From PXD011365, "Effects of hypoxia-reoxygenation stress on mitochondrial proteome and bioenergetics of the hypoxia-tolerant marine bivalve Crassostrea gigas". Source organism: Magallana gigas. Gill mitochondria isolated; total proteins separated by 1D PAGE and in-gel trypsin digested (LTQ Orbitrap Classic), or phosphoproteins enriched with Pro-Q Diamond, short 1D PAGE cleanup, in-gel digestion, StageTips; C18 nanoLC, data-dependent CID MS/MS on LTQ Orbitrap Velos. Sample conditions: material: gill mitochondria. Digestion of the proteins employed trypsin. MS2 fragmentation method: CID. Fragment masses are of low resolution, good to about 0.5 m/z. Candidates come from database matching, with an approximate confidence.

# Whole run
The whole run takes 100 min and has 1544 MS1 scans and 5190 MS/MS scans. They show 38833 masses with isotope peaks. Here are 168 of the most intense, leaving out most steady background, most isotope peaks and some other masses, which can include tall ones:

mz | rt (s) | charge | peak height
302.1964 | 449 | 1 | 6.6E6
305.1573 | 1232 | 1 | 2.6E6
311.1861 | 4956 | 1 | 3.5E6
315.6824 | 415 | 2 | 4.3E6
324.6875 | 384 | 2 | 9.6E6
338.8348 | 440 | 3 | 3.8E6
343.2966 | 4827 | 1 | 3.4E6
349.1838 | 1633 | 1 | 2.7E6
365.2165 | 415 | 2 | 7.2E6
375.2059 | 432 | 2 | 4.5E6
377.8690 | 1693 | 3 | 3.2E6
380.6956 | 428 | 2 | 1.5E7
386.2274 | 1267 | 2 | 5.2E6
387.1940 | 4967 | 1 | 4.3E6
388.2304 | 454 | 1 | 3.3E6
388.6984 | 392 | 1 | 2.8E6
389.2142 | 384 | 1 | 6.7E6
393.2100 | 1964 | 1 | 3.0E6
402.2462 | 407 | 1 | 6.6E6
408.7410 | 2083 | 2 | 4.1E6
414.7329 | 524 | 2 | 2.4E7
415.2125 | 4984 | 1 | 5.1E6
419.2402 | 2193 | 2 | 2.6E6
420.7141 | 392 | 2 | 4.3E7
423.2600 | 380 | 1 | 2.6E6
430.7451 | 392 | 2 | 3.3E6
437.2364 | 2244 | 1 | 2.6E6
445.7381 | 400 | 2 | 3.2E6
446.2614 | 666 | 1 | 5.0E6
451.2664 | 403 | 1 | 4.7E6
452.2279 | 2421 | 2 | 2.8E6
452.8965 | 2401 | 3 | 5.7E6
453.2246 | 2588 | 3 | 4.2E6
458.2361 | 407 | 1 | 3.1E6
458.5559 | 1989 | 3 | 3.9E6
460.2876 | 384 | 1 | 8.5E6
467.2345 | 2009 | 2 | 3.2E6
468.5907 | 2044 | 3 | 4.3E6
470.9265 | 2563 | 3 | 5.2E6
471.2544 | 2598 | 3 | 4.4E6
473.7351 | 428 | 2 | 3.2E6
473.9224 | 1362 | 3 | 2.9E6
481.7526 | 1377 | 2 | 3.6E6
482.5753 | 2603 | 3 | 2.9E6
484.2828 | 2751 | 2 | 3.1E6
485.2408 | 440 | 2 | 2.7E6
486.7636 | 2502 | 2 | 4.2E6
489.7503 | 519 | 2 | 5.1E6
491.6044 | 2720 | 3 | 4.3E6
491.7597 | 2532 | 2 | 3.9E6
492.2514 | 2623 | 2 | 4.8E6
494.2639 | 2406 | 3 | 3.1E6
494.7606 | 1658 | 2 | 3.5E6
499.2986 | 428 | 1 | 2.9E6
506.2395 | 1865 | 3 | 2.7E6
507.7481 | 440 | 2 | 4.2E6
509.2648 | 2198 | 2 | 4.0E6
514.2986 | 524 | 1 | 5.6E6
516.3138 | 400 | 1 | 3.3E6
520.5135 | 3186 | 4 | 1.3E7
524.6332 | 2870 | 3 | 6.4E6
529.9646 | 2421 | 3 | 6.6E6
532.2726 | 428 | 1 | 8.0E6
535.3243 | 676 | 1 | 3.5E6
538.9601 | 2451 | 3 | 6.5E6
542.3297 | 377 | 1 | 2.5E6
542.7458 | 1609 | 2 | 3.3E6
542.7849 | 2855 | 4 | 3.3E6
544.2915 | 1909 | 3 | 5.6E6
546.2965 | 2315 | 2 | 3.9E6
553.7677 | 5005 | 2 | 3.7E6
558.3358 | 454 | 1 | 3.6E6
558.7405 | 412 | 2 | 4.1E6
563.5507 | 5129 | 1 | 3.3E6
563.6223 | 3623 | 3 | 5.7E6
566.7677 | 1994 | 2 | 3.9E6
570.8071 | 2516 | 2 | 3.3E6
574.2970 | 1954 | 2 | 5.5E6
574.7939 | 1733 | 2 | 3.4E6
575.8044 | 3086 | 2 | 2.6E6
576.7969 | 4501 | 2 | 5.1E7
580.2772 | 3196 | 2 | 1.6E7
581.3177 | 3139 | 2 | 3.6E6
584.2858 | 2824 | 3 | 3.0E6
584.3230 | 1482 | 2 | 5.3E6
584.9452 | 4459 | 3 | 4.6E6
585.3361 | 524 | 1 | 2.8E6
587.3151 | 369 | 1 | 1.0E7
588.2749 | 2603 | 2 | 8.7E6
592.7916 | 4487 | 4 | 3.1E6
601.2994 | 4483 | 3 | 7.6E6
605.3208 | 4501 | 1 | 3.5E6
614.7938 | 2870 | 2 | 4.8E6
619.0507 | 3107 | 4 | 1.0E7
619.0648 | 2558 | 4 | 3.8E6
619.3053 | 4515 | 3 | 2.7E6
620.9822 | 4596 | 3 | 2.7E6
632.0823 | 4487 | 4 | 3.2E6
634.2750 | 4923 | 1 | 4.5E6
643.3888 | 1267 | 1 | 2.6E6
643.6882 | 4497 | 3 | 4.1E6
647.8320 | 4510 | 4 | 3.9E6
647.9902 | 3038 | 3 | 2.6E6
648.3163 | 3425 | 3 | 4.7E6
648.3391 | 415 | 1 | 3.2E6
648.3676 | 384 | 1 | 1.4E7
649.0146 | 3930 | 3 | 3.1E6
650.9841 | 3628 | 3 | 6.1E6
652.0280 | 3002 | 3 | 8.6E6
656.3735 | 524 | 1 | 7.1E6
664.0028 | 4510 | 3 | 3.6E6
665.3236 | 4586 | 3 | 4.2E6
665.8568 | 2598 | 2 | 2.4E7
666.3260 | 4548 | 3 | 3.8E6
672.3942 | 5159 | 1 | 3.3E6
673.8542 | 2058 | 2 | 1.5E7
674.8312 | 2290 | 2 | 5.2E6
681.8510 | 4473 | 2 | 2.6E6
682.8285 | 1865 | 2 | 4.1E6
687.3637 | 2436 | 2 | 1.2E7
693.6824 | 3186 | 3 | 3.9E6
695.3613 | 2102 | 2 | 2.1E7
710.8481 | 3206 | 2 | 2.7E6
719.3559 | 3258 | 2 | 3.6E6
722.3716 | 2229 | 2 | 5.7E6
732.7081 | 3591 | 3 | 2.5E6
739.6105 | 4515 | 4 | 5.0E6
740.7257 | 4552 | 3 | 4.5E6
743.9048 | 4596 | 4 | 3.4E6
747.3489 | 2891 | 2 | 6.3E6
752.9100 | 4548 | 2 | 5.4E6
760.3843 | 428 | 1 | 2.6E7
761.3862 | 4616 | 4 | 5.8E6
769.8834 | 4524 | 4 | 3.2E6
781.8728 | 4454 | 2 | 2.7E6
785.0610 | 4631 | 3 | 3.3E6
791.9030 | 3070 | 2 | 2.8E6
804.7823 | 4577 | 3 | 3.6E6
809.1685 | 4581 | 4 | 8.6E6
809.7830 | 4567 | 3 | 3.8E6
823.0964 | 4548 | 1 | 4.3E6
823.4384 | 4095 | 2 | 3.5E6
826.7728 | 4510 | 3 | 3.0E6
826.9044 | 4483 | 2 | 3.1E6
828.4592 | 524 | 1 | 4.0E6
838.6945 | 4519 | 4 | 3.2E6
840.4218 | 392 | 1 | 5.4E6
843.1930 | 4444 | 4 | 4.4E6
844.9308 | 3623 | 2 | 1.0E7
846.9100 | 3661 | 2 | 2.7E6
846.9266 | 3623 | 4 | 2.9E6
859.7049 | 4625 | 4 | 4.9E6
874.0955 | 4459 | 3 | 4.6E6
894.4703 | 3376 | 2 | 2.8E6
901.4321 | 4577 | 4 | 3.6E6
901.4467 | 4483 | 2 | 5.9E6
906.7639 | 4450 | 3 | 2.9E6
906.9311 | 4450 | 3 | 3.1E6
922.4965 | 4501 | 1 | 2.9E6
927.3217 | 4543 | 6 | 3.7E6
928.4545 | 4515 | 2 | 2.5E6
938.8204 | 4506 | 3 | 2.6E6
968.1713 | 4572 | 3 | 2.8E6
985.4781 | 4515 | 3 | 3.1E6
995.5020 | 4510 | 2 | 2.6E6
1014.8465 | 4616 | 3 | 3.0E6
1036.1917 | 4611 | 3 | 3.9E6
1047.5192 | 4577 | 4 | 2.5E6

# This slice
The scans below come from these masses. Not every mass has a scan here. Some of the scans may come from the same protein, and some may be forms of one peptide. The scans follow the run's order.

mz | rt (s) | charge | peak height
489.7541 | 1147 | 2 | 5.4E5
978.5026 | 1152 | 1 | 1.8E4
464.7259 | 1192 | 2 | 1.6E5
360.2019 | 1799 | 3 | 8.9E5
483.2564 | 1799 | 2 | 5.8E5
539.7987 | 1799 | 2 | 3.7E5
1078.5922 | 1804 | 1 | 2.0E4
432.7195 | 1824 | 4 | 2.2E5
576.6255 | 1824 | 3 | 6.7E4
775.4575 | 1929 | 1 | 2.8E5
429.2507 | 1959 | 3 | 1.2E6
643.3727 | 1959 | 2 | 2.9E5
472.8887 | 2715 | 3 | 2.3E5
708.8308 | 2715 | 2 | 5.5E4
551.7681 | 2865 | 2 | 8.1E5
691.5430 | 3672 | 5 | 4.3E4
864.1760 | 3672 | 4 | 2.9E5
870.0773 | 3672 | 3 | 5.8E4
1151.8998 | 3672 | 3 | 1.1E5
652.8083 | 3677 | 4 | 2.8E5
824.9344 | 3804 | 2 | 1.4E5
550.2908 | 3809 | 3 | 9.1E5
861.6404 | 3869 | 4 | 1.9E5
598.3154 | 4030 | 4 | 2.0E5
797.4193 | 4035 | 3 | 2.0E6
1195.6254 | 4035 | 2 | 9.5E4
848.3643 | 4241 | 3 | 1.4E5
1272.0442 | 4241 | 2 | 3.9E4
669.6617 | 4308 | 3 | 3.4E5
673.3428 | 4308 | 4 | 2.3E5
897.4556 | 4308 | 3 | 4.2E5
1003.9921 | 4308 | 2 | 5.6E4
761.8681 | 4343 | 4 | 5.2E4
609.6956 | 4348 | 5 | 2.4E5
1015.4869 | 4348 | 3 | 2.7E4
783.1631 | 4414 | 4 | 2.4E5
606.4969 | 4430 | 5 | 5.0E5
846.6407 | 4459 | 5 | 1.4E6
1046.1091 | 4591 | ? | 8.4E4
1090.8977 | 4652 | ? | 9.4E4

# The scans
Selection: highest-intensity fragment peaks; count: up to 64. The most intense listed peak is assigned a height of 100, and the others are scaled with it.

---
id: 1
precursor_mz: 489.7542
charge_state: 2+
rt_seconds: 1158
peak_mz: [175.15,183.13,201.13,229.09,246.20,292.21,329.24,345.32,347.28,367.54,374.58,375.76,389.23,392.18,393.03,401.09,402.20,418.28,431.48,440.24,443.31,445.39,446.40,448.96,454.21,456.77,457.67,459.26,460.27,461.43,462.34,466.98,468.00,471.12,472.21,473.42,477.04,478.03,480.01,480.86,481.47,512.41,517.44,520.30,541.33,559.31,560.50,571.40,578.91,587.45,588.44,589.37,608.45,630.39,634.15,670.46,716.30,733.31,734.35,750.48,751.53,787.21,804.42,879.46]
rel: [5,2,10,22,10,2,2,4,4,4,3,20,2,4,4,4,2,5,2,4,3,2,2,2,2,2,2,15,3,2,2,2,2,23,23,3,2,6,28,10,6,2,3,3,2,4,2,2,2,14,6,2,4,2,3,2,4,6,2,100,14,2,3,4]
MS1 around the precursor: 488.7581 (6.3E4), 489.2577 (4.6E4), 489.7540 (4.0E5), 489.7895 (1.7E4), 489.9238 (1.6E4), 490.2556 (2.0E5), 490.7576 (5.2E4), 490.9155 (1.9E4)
Matched peaks:
* 750.48 = y6
* 229.09 = b2
* 375.76 = y6(2+)
* 459.26 = y4
* 751.53 = y6 13C
* 587.45 = y5
* 201.13 = a2
* 246.20 = y2
* 588.44 = y5 13C
* 175.15 = y1
* 716.30 = b6-NH3
* 879.46 = y7
* 392.18 = b3
* 440.24 = y7(2+)
* 345.32 = y3
* 460.27 = y4 13C
* 804.42 = b7
* 520.30 = b4
Possible sequences:
* VEYQNVAR (99%)

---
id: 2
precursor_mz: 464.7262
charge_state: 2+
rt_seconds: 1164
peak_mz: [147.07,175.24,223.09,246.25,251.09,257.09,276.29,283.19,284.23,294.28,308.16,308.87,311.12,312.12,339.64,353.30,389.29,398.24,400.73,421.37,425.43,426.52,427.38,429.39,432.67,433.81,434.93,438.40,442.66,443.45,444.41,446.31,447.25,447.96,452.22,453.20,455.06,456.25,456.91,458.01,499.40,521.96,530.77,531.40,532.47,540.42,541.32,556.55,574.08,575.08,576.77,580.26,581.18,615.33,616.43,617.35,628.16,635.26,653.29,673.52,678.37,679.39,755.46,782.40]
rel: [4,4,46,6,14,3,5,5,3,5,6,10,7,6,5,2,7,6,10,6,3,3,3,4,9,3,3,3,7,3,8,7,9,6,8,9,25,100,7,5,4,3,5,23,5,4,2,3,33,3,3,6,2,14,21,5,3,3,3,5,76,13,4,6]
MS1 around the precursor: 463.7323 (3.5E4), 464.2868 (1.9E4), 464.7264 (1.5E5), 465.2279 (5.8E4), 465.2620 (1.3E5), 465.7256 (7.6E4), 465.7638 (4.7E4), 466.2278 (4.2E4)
Matched peaks:
* 678.37 = y6
* 223.09 = a2
* 531.40 = y5
* 251.09 = b2
* 679.39 = y6 13C
* 389.29 = y3
* 398.24 = b3
* 782.40 = b7
* 532.47 = y5 13C
* 276.29 = y2
* 147.07 = y1
* 653.29 = b6
* 635.26 = b6-H2O
Possible sequences:
* SYM[+15.9949]AALEK (99%)

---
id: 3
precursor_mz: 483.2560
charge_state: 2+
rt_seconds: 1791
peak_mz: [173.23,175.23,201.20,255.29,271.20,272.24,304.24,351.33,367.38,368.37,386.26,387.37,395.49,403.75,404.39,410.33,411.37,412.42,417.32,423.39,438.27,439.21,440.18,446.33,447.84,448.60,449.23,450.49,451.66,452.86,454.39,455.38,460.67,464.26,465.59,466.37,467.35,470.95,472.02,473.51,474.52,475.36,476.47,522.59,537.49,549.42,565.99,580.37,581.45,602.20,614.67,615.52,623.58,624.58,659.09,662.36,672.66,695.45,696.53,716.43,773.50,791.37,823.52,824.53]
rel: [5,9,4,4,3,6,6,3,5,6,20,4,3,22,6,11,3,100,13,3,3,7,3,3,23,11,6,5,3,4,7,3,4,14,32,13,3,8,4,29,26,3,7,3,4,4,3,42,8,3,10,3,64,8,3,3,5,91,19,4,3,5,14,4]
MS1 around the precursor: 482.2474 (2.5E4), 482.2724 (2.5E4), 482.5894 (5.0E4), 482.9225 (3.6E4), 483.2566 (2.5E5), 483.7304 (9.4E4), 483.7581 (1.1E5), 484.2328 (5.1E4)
Matched peaks:
* 412.42 = y6(2+)
* 695.45 = y5
* 580.37 = y4
* 447.84 = y7(2+)
* 386.26 = b4
* 696.53 = y5 13C
* 823.52 = y6
* 417.32 = y3
* 175.23 = y1
* 581.45 = y4 13C
* 304.24 = y2
* 791.37 = b7
* 549.42 = b5
* 387.37 = b4 13C
* 824.53 = y6 13C
* 271.20 = b3
* 662.36 = b6
* 773.50 = b7-H2O
Possible sequences:
* AAKDYIER (99%)

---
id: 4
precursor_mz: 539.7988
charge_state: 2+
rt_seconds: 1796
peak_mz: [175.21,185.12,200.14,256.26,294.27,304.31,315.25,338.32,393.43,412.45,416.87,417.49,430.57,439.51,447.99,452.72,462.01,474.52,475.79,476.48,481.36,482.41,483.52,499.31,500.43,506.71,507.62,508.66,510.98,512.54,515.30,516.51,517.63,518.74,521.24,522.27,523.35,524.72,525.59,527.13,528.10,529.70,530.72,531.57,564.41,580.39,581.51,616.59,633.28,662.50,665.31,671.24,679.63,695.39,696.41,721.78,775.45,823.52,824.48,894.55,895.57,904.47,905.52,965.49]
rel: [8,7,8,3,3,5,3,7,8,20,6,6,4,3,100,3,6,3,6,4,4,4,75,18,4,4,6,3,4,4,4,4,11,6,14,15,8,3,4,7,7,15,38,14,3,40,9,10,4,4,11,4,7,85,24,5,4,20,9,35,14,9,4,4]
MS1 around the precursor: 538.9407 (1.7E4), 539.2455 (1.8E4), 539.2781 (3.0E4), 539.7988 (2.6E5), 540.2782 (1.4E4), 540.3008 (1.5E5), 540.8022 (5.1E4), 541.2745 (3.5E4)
Compared with scan 3, this peptide measures about 113.09 Da heavier. The two peak together, so the shorter may have broken off the longer in the ion source. Shared peaks include scan 3's y1, y2, y4, y5, y6, y6(2+) and y7(2+). Shifted by that mass: scan 3's b4 to 499.31 (b5 here), b5 to 662.50 (b6 here), b6 to 775.45 (b7 here), b7 to 904.47 (b8 here).
Matched peaks:
* 447.99 = y7(2+)
* 695.39 = y5
* 483.52 = y8(2+)
* 580.39 = y4
* 530.72 = parent-H2O(2+)
* 894.55 = y7
* 696.41 = y5 13C
* 823.52 = y6
* 412.45 = y6(2+)
* 499.31 = b5
* 895.57 = y7 13C
* 581.51 = y4 13C
* 904.47 = b8
* 824.48 = y6 13C
* 175.21 = y1
* 185.12 = b2
* 304.31 = y2
* 775.45 = b7
* 482.41 = b5-NH3
* 662.50 = b6
* 500.43 = b5 13C
* 965.49 = y8
* 481.36 = b5-H2O
* 905.52 = b8 13C
* 256.26 = b3
Possible sequences:
* IAAKDYIER (99%)

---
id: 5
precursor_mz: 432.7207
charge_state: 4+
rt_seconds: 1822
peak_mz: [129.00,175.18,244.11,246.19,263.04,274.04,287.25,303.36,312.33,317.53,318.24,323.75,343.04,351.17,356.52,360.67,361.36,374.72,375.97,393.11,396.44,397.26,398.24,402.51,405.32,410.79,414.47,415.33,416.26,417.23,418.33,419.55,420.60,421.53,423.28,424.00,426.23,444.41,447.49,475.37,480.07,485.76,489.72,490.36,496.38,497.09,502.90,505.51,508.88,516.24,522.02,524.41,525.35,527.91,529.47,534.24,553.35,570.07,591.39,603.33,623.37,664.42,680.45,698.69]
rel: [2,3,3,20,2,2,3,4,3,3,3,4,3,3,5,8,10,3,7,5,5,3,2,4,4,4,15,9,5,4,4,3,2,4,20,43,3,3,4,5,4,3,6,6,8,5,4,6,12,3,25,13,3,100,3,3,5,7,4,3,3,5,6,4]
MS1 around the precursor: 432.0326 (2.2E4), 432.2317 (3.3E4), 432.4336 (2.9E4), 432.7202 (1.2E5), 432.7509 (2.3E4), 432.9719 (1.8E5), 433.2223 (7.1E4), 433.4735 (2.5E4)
Matched peaks:
* 527.91 = y13(3+)
* 423.28 = y10(3+)
* 524.41 = y4
* 508.88 = y12(3+)
* 361.36 = y3
* 360.67 = b6(2+)
* 623.37 = y5
* 175.18 = y1
* 525.35 = y4 13C
Possible sequences:
* FGKEQEEEKVYSVR (99%)

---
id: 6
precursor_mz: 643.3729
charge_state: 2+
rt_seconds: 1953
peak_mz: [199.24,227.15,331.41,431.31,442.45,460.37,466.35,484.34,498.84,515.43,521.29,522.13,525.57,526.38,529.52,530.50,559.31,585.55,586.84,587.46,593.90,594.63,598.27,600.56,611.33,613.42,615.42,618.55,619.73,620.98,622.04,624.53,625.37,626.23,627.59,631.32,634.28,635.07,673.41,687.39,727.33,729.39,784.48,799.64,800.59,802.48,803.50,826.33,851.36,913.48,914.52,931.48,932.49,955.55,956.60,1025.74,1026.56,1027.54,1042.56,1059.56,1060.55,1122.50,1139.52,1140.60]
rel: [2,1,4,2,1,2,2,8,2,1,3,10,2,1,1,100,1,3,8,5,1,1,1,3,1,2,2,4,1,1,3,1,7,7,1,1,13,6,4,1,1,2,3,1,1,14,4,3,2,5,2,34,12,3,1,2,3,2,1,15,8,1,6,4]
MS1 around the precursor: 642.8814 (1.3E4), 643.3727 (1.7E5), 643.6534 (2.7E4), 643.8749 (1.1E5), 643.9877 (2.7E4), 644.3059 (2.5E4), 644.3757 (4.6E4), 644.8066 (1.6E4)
Matched peaks:
* 530.50 = y9(2+)
* 931.48 = y8
* 1059.56 = y9
* 802.48 = y7
* 634.28 = parent-H2O(2+)
* 932.49 = y8 13C
* 586.84 = y10(2+)
* 1060.55 = y9 13C
* 484.34 = b4
* 1139.52 = b10
* 913.48 = y8-H2O
* 673.41 = y6
* 803.50 = y7 13C
* 331.41 = y3
* 1140.60 = b10 13C
* 1026.56 = b9
* 521.29 = y9-H2O(2+)
* 955.55 = b8
* 784.48 = y7-H2O
* 460.37 = y4
* 613.42 = b5
* 1027.54 = b9 13C
* 956.60 = b8 13C
Possible sequences:
* LIKEENVEALK (99%)

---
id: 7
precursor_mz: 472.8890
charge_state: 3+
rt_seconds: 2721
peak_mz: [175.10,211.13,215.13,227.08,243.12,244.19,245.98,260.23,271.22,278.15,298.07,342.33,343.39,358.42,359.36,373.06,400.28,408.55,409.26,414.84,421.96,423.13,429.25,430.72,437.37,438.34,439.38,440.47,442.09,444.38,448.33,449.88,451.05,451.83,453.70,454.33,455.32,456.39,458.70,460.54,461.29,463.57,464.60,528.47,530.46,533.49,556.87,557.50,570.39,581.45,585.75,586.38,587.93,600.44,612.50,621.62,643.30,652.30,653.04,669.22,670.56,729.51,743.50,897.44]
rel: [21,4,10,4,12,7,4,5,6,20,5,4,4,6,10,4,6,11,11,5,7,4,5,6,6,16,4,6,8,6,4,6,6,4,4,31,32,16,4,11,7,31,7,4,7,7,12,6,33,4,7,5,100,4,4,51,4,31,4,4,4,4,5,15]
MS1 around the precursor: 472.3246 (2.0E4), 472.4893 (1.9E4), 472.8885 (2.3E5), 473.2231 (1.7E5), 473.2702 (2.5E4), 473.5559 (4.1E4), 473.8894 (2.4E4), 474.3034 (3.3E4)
Matched peaks:
* 587.93 = y10(2+)
* 570.39 = b10(2+)
* 652.30 = y11(2+)
* 278.15 = y2
* 438.34 = b8-H2O(2+)
* 243.12 = b2
* 409.26 = y7(2+)
* 359.36 = y6(2+)
* 215.13 = a2
* 530.46 = y9(2+)
Possible sequences:
* IEDLEVHGMDMK (99%)

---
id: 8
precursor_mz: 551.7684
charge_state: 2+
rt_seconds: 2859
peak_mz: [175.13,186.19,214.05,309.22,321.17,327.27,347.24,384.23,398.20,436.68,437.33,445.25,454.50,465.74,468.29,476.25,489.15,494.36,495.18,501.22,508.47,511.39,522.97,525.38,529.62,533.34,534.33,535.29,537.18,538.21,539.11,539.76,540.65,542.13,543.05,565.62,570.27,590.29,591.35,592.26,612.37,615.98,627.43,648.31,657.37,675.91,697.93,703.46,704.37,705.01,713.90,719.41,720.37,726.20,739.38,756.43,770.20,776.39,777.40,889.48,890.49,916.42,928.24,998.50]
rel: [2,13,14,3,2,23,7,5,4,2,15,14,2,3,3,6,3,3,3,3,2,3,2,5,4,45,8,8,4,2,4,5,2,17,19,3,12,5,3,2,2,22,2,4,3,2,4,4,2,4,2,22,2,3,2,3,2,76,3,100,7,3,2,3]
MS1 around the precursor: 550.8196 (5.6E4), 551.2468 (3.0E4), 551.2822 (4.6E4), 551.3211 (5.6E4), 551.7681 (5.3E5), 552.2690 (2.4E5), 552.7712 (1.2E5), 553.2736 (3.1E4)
Matched peaks:
* 889.48 = y8
* 776.39 = y7
* 533.34 = y5
* 327.27 = b3
* 719.41 = y6
* 543.05 = parent-H2O(2+)
* 445.25 = y8(2+)
* 214.05 = b2
* 186.19 = a2
* 570.27 = b5
* 534.33 = y5 13C
* 347.24 = y3
* 890.49 = y8 13C
* 476.25 = y4
* 384.23 = b4
* 777.40 = y7 13C
* 756.43 = b7
* 309.22 = b3-H2O
* 739.38 = b7-NH3
* 627.43 = b6
* 720.37 = y6 13C
* 175.13 = y1
Possible sequences:
* NVLGWGEGDR (99%)

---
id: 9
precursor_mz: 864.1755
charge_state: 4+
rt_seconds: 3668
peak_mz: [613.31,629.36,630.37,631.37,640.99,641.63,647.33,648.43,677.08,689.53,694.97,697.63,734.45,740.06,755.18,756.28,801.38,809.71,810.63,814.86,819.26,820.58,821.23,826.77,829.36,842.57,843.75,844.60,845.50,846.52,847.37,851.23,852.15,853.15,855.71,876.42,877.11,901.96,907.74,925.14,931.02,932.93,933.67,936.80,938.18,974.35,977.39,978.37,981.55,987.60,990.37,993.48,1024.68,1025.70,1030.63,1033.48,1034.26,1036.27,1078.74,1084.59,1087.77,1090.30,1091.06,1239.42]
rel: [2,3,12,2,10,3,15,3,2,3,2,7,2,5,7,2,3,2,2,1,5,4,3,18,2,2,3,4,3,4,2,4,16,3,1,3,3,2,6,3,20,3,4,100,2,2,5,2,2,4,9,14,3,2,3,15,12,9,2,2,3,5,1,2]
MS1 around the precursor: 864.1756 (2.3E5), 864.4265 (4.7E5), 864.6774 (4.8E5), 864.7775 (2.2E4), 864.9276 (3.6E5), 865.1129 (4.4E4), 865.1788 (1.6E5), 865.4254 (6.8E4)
Matched peaks:
* 936.80 = y25(3+)
* 826.77 = y22(3+)
* 852.15 = b16(2+)
* 647.33 = b6
* 1033.48 = y18(2+)
* 993.48 = y27(3+)
* 630.37 = b6-NH3
* 640.99 = y11(2+)
* 1036.27 = y28(3+)
* 990.37 = y17(2+)
* 977.39 = b9
* 876.42 = y15(2+)
* 648.43 = b6 13C
* 631.37 = b6-NH3 13C
* 978.37 = b9 13C
Possible sequences:
* GQYQGLSQDPNSLSNLDQDLPNNM[+15.9949]IHQVAIK (98%)

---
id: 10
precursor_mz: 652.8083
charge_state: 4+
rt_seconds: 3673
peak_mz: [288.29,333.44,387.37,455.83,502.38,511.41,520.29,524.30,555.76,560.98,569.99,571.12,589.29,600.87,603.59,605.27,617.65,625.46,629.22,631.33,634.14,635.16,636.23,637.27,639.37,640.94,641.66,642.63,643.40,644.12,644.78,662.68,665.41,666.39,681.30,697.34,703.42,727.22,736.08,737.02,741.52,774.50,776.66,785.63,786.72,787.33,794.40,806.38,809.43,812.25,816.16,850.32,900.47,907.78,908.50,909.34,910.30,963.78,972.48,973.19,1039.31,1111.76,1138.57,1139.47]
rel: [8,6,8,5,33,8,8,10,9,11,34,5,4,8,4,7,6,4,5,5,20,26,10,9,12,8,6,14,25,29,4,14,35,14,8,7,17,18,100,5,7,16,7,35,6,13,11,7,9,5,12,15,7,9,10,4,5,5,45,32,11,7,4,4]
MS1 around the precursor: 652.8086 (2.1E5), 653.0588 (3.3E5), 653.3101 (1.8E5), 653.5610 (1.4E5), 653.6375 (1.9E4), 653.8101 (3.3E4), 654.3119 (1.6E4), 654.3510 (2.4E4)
Matched peaks:
* 736.08 = y12(2+) or b13(2+)
* 972.48 = b17(2+)
* 785.63 = y13(2+)
* 665.41 = y5
* 569.99 = b10(2+) or y9(2+)
* 502.38 = y4
* 643.40 = b11(2+)
* 774.50 = b20(3+)
* 850.32 = b15(2+) or y14(2+)
* 662.68 = y11(2+) or b12-H2O(2+)
* 666.39 = y5 13C
* 1039.31 = b9
* 794.40 = y6
* 524.30 = y13(3+)
* 907.78 = b16(2+)
* 809.43 = b7
* 600.87 = y15(3+)
* 387.37 = y3
* 288.29 = y2
* 520.29 = b9(2+)
* 900.47 = y15(2+)
* 1111.76 = b19(2+)
* 333.44 = y5(2+)
* 910.30 = b8
Possible sequences:
* KYSDTDVTEVFGKDNDEYDVLR (99%)

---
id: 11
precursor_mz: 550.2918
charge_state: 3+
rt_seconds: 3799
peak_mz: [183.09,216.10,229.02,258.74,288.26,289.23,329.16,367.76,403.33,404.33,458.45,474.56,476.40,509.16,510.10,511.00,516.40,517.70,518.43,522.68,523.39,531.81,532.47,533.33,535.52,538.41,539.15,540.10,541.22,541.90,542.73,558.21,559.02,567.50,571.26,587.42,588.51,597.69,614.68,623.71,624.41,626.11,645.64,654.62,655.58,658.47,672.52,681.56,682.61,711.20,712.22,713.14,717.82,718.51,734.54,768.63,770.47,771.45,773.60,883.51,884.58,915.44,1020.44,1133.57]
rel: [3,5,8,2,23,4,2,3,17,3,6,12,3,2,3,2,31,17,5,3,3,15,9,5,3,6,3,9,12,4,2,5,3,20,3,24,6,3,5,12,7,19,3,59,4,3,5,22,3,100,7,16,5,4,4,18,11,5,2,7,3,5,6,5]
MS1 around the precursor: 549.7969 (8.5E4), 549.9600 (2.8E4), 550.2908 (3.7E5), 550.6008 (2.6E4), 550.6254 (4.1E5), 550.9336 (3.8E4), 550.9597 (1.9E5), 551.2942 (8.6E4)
Matched peaks:
* 711.20 = y13(2+)
* 654.62 = y12(2+)
* 516.40 = y4
* 587.42 = y5
* 288.26 = y2
* 681.56 = b13(2+)
* 567.50 = b11(2+)
* 626.11 = y11(2+)
* 768.63 = y14(2+)
* 403.33 = y3
* 531.81 = b10(2+)
* 474.56 = y13(3+)
* 623.71 = b12(2+)
* 540.10 = y9(2+)
* 588.51 = y5 13C
* 458.45 = b9(2+)
* 915.44 = b9
* 1133.57 = b11
* 734.54 = y6
* 571.26 = b6
* 404.33 = y3 13C
* 367.76 = y6(2+)
* 658.47 = b7
* 258.74 = y4(2+)
Possible sequences:
* LDLGGDSKEFALDIR (99%)

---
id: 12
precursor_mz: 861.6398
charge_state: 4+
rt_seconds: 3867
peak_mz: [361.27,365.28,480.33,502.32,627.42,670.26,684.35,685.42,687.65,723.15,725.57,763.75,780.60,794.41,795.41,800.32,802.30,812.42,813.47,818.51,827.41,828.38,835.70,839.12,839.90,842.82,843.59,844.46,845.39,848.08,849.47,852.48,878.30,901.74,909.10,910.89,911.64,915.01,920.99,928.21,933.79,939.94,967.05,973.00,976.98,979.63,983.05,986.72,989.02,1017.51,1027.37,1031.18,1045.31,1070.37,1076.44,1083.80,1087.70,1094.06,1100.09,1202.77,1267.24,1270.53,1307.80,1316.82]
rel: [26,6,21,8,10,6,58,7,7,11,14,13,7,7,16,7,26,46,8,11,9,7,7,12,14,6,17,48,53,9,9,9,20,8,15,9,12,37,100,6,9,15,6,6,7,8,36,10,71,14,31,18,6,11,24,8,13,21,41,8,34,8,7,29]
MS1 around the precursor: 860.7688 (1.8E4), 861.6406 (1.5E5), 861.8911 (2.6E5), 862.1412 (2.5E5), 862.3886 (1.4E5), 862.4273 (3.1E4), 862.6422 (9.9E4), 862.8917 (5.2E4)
Matched peaks:
* 920.99 = b25(3+)
* 989.02 = b27(3+)
* 684.35 = y6
* 812.42 = y7
* 1100.09 = b30(3+)
* 1267.24 = b23(2+)
* 1027.37 = b28(3+)
* 1316.82 = b24(2+)
* 802.30 = b22(3+)
* 1076.44 = b29(3+) or y29-H2O(3+)
* 480.33 = y4
* 878.30 = y15(2+) or b24(3+)
* 1031.18 = b19(2+)
* 795.41 = y7-NH3
* 939.94 = b26(3+)
* 725.57 = b20(3+)
* 1087.70 = b20(2+)
* 763.75 = b21(3+)
* 911.64 = y8
* 723.15 = b14(2+)
* 627.42 = y5
* 1270.53 = y11
* 813.47 = y7 13C
* 1202.77 = b22(2+)
* 780.60 = b15(2+)
* 685.42 = y6 13C
* 1307.80 = b24-H2O(2+)
* 794.41 = y7-H2O
* 967.05 = b18(2+)
* 365.28 = y3
Possible sequences:
* AKDDTKIEGDGTNVDEEDQLDDEVQGFDFAK (99%)

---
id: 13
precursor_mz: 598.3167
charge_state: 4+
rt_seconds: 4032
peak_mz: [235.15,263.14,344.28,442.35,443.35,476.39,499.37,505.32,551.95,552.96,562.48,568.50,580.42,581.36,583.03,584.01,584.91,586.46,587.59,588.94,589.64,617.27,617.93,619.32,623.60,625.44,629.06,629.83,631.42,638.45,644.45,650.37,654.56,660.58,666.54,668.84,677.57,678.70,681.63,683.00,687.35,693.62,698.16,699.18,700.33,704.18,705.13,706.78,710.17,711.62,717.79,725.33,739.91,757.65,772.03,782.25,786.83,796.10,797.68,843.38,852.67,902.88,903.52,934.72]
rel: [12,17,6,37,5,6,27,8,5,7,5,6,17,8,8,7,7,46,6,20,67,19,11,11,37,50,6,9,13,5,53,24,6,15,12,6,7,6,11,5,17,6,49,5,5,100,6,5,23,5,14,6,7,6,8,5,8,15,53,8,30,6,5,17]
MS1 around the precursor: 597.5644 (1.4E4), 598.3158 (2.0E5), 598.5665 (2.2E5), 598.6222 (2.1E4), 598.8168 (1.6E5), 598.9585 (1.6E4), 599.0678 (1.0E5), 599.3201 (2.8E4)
Matched peaks:
* 586.46 = y6
* 442.35 = y4
* 852.67 = b15(2+)
* 499.37 = y5
* 710.17 = y20(3+)
* 263.14 = b2
* 687.35 = y7
* 934.72 = y18-H2O(2+)
* 796.10 = b14(2+)
* 666.54 = b11(2+)
* 235.15 = a2
* 617.93 = b10(2+)
* 505.32 = b4
* 587.59 = y6 13C
* 443.35 = y4 13C
Possible sequences:
* YVLEPDLTFRPDGSLTSGPVAR (90%)

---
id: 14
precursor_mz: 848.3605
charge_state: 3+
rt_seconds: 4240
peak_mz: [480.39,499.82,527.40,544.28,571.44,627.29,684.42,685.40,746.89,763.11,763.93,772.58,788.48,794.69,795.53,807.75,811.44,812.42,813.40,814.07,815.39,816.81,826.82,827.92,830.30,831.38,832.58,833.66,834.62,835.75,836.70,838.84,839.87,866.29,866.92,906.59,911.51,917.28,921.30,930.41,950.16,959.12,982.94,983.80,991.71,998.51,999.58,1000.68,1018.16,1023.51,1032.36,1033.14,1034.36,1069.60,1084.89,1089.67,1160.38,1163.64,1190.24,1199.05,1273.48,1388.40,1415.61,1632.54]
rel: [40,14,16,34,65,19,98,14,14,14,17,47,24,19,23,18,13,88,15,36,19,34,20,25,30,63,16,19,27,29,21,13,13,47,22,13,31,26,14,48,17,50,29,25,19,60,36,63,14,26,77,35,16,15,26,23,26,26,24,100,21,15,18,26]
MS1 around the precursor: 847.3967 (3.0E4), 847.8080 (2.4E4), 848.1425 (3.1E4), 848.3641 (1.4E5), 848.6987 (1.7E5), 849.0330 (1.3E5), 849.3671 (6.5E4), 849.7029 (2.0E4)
Against scan 12, the neutral mass is about 900.47 Da lighter. Shared peaks include that scan's y4, y5, y6, y7 and y8. Shifted by that mass, divided by the ion's charge: scan 12's b23(2+) to 816.81 (b15(2+) here), b24(2+) to 866.29 (b16(2+) here).
Matched peaks:
* 1199.05 = b22(2+)
* 684.42 = y6
* 812.42 = y7
* 1032.36 = b10 or b19(2+)
* 1000.68 = y17(2+)
* 959.12 = b18(2+)
* 930.41 = b17(2+)
* 866.29 = b16(2+)
* 480.39 = y4
* 814.07 = y14(2+)
* 544.28 = b6
* 816.81 = b15(2+)
* 911.51 = y8
* 1163.64 = b21(2+)
* 917.28 = b9
* 1160.38 = b11
* 1023.51 = y9-NH3 or b19-H2O(2+)
* 1632.54 = b15
* 788.48 = b8
* 1190.24 = b22-H2O(2+)
* 1273.48 = b12
* 627.29 = y5
* 950.16 = b18-H2O(2+)
* 813.40 = y7 13C
* 685.40 = y6 13C
Possible sequences:
* GDGTNVDEEDQLDDEVQGFDFAK (99%)

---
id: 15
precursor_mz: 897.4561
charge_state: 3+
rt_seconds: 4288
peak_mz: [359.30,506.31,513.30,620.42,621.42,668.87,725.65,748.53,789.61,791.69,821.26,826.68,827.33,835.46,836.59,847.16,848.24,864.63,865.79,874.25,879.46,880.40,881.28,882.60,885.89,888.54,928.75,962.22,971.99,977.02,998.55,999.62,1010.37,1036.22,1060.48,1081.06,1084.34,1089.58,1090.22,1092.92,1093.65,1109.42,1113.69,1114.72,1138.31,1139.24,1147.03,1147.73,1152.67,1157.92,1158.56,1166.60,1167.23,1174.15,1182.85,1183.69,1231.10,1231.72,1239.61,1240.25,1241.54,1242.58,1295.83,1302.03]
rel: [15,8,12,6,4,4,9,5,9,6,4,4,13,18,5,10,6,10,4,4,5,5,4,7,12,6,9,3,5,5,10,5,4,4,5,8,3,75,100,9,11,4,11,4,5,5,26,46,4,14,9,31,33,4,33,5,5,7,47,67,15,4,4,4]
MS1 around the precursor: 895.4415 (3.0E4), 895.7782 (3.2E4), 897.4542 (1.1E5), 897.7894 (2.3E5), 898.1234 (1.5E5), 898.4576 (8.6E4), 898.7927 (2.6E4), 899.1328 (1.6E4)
Matched peaks:
* 1089.58 = y18(2+)
* 1239.61 = y21(2+)
* 1182.85 = y20(2+)
* 1166.60 = b20(2+)
* 1147.03 = y19(2+)
* 835.46 = y7
* 359.30 = y3
* 1241.54 = y10
* 1157.92 = b20-H2O(2+)
* 513.30 = b5
* 1113.69 = y9
* 847.16 = b15(2+)
* 864.63 = y22(3+)
* 998.55 = y8
* 928.75 = b16(2+)
* 789.61 = b14(2+)
* 1092.92 = b19(2+)
* 725.65 = b13(2+)
* 506.31 = y4
* 791.69 = y13(2+)
* 620.42 = y5
* 999.62 = y8 13C
* 748.53 = y6
* 971.99 = b17(2+)
* 836.59 = y7 13C
* 1242.58 = y10 13C
* 1036.22 = b18(2+)
* 1114.72 = y9 13C
Possible sequences:
* VLNADPEEQIKVLQDYSQNFPSR (99%)

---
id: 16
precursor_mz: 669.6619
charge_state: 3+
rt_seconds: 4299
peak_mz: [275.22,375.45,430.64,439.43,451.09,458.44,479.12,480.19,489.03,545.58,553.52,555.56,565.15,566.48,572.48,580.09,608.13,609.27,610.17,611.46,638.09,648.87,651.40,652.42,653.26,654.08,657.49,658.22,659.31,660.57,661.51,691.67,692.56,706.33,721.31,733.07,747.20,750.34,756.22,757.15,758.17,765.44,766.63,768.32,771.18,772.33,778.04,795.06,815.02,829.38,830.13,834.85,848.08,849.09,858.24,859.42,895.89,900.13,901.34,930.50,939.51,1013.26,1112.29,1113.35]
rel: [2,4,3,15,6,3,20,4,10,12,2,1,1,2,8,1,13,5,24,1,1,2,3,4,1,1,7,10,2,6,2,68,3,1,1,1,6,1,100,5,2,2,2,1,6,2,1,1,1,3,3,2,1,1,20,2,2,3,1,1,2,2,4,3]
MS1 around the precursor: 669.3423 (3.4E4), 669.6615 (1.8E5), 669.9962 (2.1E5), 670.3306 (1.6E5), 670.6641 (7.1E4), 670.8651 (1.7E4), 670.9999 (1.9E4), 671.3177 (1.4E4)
Matched peaks:
* 756.22 = y11(2+)
* 691.67 = y10(2+)
* 610.17 = y9(2+)
* 858.24 = y13(2+)
* 479.12 = b4-H2O
* 439.43 = y6(2+)
* 608.13 = b5-H2O
* 545.58 = y8(2+)
* 489.03 = y7(2+)
* 572.48 = y13(3+)
* 609.27 = b5-H2O 13C
* 480.19 = b4-H2O 13C
* 375.45 = y5(2+)
* 829.38 = y12(2+)
* 458.44 = y3
Possible sequences:
* EYGFEYELVQYKWPR (99%)

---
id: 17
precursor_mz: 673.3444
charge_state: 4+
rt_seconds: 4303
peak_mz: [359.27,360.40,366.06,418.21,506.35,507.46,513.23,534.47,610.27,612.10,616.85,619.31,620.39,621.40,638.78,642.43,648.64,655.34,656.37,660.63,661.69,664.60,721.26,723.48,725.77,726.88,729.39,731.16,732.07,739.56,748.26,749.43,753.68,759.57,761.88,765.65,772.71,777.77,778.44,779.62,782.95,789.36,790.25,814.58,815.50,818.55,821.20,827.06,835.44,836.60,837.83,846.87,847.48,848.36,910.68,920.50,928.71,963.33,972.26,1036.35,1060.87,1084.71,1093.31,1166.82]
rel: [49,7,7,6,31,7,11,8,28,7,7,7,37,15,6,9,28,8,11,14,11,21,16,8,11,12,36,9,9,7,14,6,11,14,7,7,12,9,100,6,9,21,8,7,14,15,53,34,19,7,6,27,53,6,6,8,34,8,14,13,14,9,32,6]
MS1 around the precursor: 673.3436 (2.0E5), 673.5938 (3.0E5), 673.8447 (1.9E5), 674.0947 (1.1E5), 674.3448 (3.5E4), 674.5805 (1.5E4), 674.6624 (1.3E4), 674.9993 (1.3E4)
Same neutral mass as scan 15, at another charge and at about the same time. The peaks in common include scan 15's b17(2+), b18(2+), b19(2+), b20(2+), y3, y4, y5 and y7.
Matched peaks:
* 359.27 = y3
* 620.39 = y5
* 928.71 = b16(2+)
* 827.06 = y21(3+)
* 1093.31 = b19(2+)
* 506.35 = y4
* 610.27 = b6
* 846.87 = b15(2+)
* 835.44 = y7
* 621.40 = y5 13C
* 972.26 = b17(2+)
* 1036.35 = b18(2+)
* 725.77 = b13(2+)
* 513.23 = b5
* 619.31 = b11(2+)
* 836.60 = y7 13C
* 507.46 = y4 13C
* 360.40 = y3 13C
* 1166.82 = b20(2+)
* 418.21 = y7(2+)
Possible sequences:
* VLNADPEEQIKVLQDYSQNFPSR (99%)

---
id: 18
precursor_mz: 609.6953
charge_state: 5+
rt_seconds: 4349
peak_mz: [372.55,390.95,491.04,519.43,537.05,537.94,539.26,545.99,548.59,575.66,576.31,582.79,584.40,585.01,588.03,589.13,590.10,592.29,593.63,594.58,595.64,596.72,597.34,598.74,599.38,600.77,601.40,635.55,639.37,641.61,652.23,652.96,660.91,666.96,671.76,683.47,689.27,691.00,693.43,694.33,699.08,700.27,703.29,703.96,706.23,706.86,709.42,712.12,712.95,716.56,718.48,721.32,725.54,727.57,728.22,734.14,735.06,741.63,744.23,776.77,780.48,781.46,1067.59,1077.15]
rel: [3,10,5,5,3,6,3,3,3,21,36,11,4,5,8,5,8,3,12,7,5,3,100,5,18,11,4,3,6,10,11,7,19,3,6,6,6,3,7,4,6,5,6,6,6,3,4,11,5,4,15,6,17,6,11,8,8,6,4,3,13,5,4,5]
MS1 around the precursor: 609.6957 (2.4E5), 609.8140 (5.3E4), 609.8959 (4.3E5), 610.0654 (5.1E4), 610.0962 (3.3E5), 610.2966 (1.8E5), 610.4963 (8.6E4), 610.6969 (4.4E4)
Matched peaks:
* 660.91 = b11(2+)
* 718.48 = b6 or b12(2+)
* 780.48 = y7
* 641.61 = y11(2+)
* 390.95 = y7(2+)
* 734.14 = y19(3+)
* 693.43 = y6
* 781.46 = y7 13C
* 519.43 = y4
* 694.33 = y6 13C
Possible sequences:
* M[+15.9949]SEQLLKDEDDDKSIWDSISSSFKPK (99%)

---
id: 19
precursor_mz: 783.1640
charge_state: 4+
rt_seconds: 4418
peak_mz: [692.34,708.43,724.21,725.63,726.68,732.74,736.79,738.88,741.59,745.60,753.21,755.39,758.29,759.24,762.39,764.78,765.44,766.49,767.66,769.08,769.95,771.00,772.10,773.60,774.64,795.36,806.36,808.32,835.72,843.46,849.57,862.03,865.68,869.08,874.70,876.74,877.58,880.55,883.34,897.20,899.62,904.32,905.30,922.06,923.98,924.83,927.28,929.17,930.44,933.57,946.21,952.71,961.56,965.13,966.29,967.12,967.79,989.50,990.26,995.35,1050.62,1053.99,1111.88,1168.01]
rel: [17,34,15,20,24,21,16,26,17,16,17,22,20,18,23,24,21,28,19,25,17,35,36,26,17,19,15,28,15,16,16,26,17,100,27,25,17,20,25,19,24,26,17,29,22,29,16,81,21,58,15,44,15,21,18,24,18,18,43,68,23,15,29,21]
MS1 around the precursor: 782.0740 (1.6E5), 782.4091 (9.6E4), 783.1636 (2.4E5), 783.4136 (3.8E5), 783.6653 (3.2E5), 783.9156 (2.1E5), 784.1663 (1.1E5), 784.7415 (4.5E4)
Matched peaks:
* 869.08 = b16(2+)
* 929.17 = b25(3+)
* 995.35 = b27(3+)
* 933.57 = b17(2+)
* 952.71 = b26(3+)
* 990.26 = b18(2+)
* 708.43 = y6
* 726.68 = b14(2+)
* 795.36 = y7
Possible sequences:
* NHLISSSSELAALKVWELQDLSYQAAQK (99%)

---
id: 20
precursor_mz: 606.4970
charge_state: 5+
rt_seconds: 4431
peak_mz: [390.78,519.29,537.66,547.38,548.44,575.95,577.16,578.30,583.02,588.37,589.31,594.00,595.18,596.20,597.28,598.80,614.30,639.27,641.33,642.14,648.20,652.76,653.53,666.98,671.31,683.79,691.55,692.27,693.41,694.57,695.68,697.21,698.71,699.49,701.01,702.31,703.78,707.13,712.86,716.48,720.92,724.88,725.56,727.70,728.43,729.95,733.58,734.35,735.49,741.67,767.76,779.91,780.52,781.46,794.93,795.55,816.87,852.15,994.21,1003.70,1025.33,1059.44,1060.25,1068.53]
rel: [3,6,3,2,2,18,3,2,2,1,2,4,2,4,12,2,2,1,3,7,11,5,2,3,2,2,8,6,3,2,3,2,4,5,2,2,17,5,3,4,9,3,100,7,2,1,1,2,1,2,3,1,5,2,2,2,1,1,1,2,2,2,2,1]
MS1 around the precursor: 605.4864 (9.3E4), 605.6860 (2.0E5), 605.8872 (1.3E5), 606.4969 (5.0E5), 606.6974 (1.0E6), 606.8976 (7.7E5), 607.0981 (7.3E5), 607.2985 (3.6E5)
Matched peaks:
* 575.95 = y15(3+)
* 519.29 = y4
* 780.52 = y7
* 741.67 = y13(2+)
* 781.46 = y7 13C
Possible sequences:
* MSEQLLKDEDDDKSIWDSISSSFKPK (99%)

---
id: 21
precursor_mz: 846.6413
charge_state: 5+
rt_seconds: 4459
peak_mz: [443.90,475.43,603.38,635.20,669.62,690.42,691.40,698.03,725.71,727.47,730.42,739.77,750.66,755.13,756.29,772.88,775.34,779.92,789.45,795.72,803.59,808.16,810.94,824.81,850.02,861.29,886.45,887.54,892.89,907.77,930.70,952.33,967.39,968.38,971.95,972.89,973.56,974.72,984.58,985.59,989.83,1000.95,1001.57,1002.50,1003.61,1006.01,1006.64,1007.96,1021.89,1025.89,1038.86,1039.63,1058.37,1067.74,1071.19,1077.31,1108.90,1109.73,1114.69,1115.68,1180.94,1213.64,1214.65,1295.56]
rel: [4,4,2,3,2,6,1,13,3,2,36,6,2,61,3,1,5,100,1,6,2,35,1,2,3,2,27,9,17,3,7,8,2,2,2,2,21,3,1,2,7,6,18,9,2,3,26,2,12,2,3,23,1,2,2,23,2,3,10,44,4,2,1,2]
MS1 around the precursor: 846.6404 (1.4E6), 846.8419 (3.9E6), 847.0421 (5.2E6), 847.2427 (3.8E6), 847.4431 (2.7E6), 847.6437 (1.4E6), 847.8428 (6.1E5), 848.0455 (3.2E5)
Matched peaks:
* 1115.68 = y20(2+)
* 886.45 = y8
* 1006.64 = b27(3+) or y28-H2O(3+)
* 1077.31 = b29(3+)
* 1039.63 = b28(3+)
* 973.56 = b26(3+)
* 1001.57 = y9
* 892.89 = b24(3+)
* 1114.69 = y10
* 887.54 = y8 13C
* 1002.50 = y9 13C
* 690.42 = y6
* 443.90 = y8(2+)
* 475.43 = y4
* 1213.64 = y11
* 691.40 = y6 13C
* 1214.65 = y11 13C
Possible sequences:
* ELNELKDQHSAIKLPADPDTPAYQIEVVLDPVSQEAQK (99%)

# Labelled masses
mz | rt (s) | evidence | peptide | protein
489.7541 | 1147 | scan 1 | VEYQNVAR | UDP-glucose:glycoprotein glucosyltransferase 1 (K1RTD6)
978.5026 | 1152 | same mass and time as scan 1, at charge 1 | VEYQNVAR | UDP-glucose:glycoprotein glucosyltransferase 1 (K1RTD6)
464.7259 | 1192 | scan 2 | SYM[+15.9949]AALEK | UDP-glucose:glycoprotein glucosyltransferase 1 (K1RTD6)
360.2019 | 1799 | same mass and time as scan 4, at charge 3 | IAAKDYIER | UDP-glucose:glycoprotein glucosyltransferase 1 (K1RTD6)
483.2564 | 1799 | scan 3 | AAKDYIER | UDP-glucose:glycoprotein glucosyltransferase 1 (K1RTD6)
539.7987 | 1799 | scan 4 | IAAKDYIER | UDP-glucose:glycoprotein glucosyltransferase 1 (K1RTD6)
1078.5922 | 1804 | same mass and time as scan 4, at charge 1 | IAAKDYIER | UDP-glucose:glycoprotein glucosyltransferase 1 (K1RTD6)
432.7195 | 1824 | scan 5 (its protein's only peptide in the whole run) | FGKEQEEEKVYSVR | Uncharacterized protein (A0A8W8NCG2) (rests on one peptide)
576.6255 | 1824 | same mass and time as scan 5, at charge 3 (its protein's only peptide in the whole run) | FGKEQEEEKVYSVR | Uncharacterized protein (A0A8W8NCG2) (rests on one peptide)
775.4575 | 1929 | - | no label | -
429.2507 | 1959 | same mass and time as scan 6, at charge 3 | LIKEENVEALK | UDP-glucose:glycoprotein glucosyltransferase 1 (K1RTD6)
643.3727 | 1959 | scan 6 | LIKEENVEALK | UDP-glucose:glycoprotein glucosyltransferase 1 (K1RTD6)
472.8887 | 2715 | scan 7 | IEDLEVHGMDMK | UDP-glucose:glycoprotein glucosyltransferase 1 (K1RTD6)
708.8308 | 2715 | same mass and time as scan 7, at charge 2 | IEDLEVHGMDMK | UDP-glucose:glycoprotein glucosyltransferase 1 (K1RTD6)
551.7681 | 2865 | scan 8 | NVLGWGEGDR | UDP-glucose:glycoprotein glucosyltransferase 1 (K1RTD6)
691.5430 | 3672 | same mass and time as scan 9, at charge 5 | GQYQGLSQDPNSLSNLDQDLPNNM[+15.9949]IHQVAIK | UDP-glucose:glycoprotein glucosyltransferase 1 (K1RTD6)
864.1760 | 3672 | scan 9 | GQYQGLSQDPNSLSNLDQDLPNNM[+15.9949]IHQVAIK | UDP-glucose:glycoprotein glucosyltransferase 1 (K1RTD6)
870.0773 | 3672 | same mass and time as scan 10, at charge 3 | KYSDTDVTEVFGKDNDEYDVLR | UDP-glucose:glycoprotein glucosyltransferase 1 (K1RTD6)
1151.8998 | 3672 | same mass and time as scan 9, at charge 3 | GQYQGLSQDPNSLSNLDQDLPNNM[+15.9949]IHQVAIK | UDP-glucose:glycoprotein glucosyltransferase 1 (K1RTD6)
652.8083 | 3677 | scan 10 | KYSDTDVTEVFGKDNDEYDVLR | UDP-glucose:glycoprotein glucosyltransferase 1 (K1RTD6)
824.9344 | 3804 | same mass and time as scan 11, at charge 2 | LDLGGDSKEFALDIR | UDP-glucose:glycoprotein glucosyltransferase 1 (K1RTD6)
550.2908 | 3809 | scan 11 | LDLGGDSKEFALDIR | UDP-glucose:glycoprotein glucosyltransferase 1 (K1RTD6)
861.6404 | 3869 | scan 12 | AKDDTKIEGDGTNVDEEDQLDDEVQGFDFAK | UDP-glucose:glycoprotein glucosyltransferase 1 (K1RTD6)
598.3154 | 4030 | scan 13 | YVLEPDLTFRPDGSLTSGPVAR | UDP-glucose:glycoprotein glucosyltransferase 1 (K1RTD6)
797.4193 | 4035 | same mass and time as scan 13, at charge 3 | YVLEPDLTFRPDGSLTSGPVAR | UDP-glucose:glycoprotein glucosyltransferase 1 (K1RTD6)
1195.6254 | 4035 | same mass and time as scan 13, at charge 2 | YVLEPDLTFRPDGSLTSGPVAR | UDP-glucose:glycoprotein glucosyltransferase 1 (K1RTD6)
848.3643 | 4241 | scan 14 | GDGTNVDEEDQLDDEVQGFDFAK | UDP-glucose:glycoprotein glucosyltransferase 1 (K1RTD6)
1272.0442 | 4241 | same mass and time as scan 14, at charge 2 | GDGTNVDEEDQLDDEVQGFDFAK | UDP-glucose:glycoprotein glucosyltransferase 1 (K1RTD6)
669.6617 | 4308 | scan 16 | EYGFEYELVQYKWPR | UDP-glucose:glycoprotein glucosyltransferase 1 (K1RTD6)
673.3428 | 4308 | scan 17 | VLNADPEEQIKVLQDYSQNFPSR | UDP-glucose:glycoprotein glucosyltransferase 1 (K1RTD6)
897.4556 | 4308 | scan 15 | VLNADPEEQIKVLQDYSQNFPSR | UDP-glucose:glycoprotein glucosyltransferase 1 (K1RTD6)
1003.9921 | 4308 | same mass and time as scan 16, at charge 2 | EYGFEYELVQYKWPR | UDP-glucose:glycoprotein glucosyltransferase 1 (K1RTD6)
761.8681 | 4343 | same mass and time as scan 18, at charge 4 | M[+15.9949]SEQLLKDEDDDKSIWDSISSSFKPK | UDP-glucose:glycoprotein glucosyltransferase 1 (K1RTD6)
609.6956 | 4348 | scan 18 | M[+15.9949]SEQLLKDEDDDKSIWDSISSSFKPK | UDP-glucose:glycoprotein glucosyltransferase 1 (K1RTD6)
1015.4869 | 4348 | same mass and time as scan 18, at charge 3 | M[+15.9949]SEQLLKDEDDDKSIWDSISSSFKPK | UDP-glucose:glycoprotein glucosyltransferase 1 (K1RTD6)
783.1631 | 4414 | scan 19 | NHLISSSSELAALKVWELQDLSYQAAQK | UDP-glucose:glycoprotein glucosyltransferase 1 (K1RTD6)
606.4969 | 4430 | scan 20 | MSEQLLKDEDDDKSIWDSISSSFKPK | UDP-glucose:glycoprotein glucosyltransferase 1 (K1RTD6)
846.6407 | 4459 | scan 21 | ELNELKDQHSAIKLPADPDTPAYQIEVVLDPVSQEAQK | UDP-glucose:glycoprotein glucosyltransferase 1 (K1RTD6)
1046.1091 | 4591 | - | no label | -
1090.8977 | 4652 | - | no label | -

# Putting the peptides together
- Scans 1, 2, 3, 4, 6, 7, 8, 9, 10, 11, 12, 13, 14, 15, 16, 17, 18, 19, 20 and 21: 18 peptides of UDP-glucose:glycoprotein glucosyltransferase 1 (CGI_10019410, K1RTD6, Magallana gigas). These scans cover residues 247-277, 294-344, 376-390, 531-561, 759-769, 775-794, 809-818, 847-854, 892-929, 966-987, 1122-1147, 1202-1216 and 1329-1359 of its 1528 residues.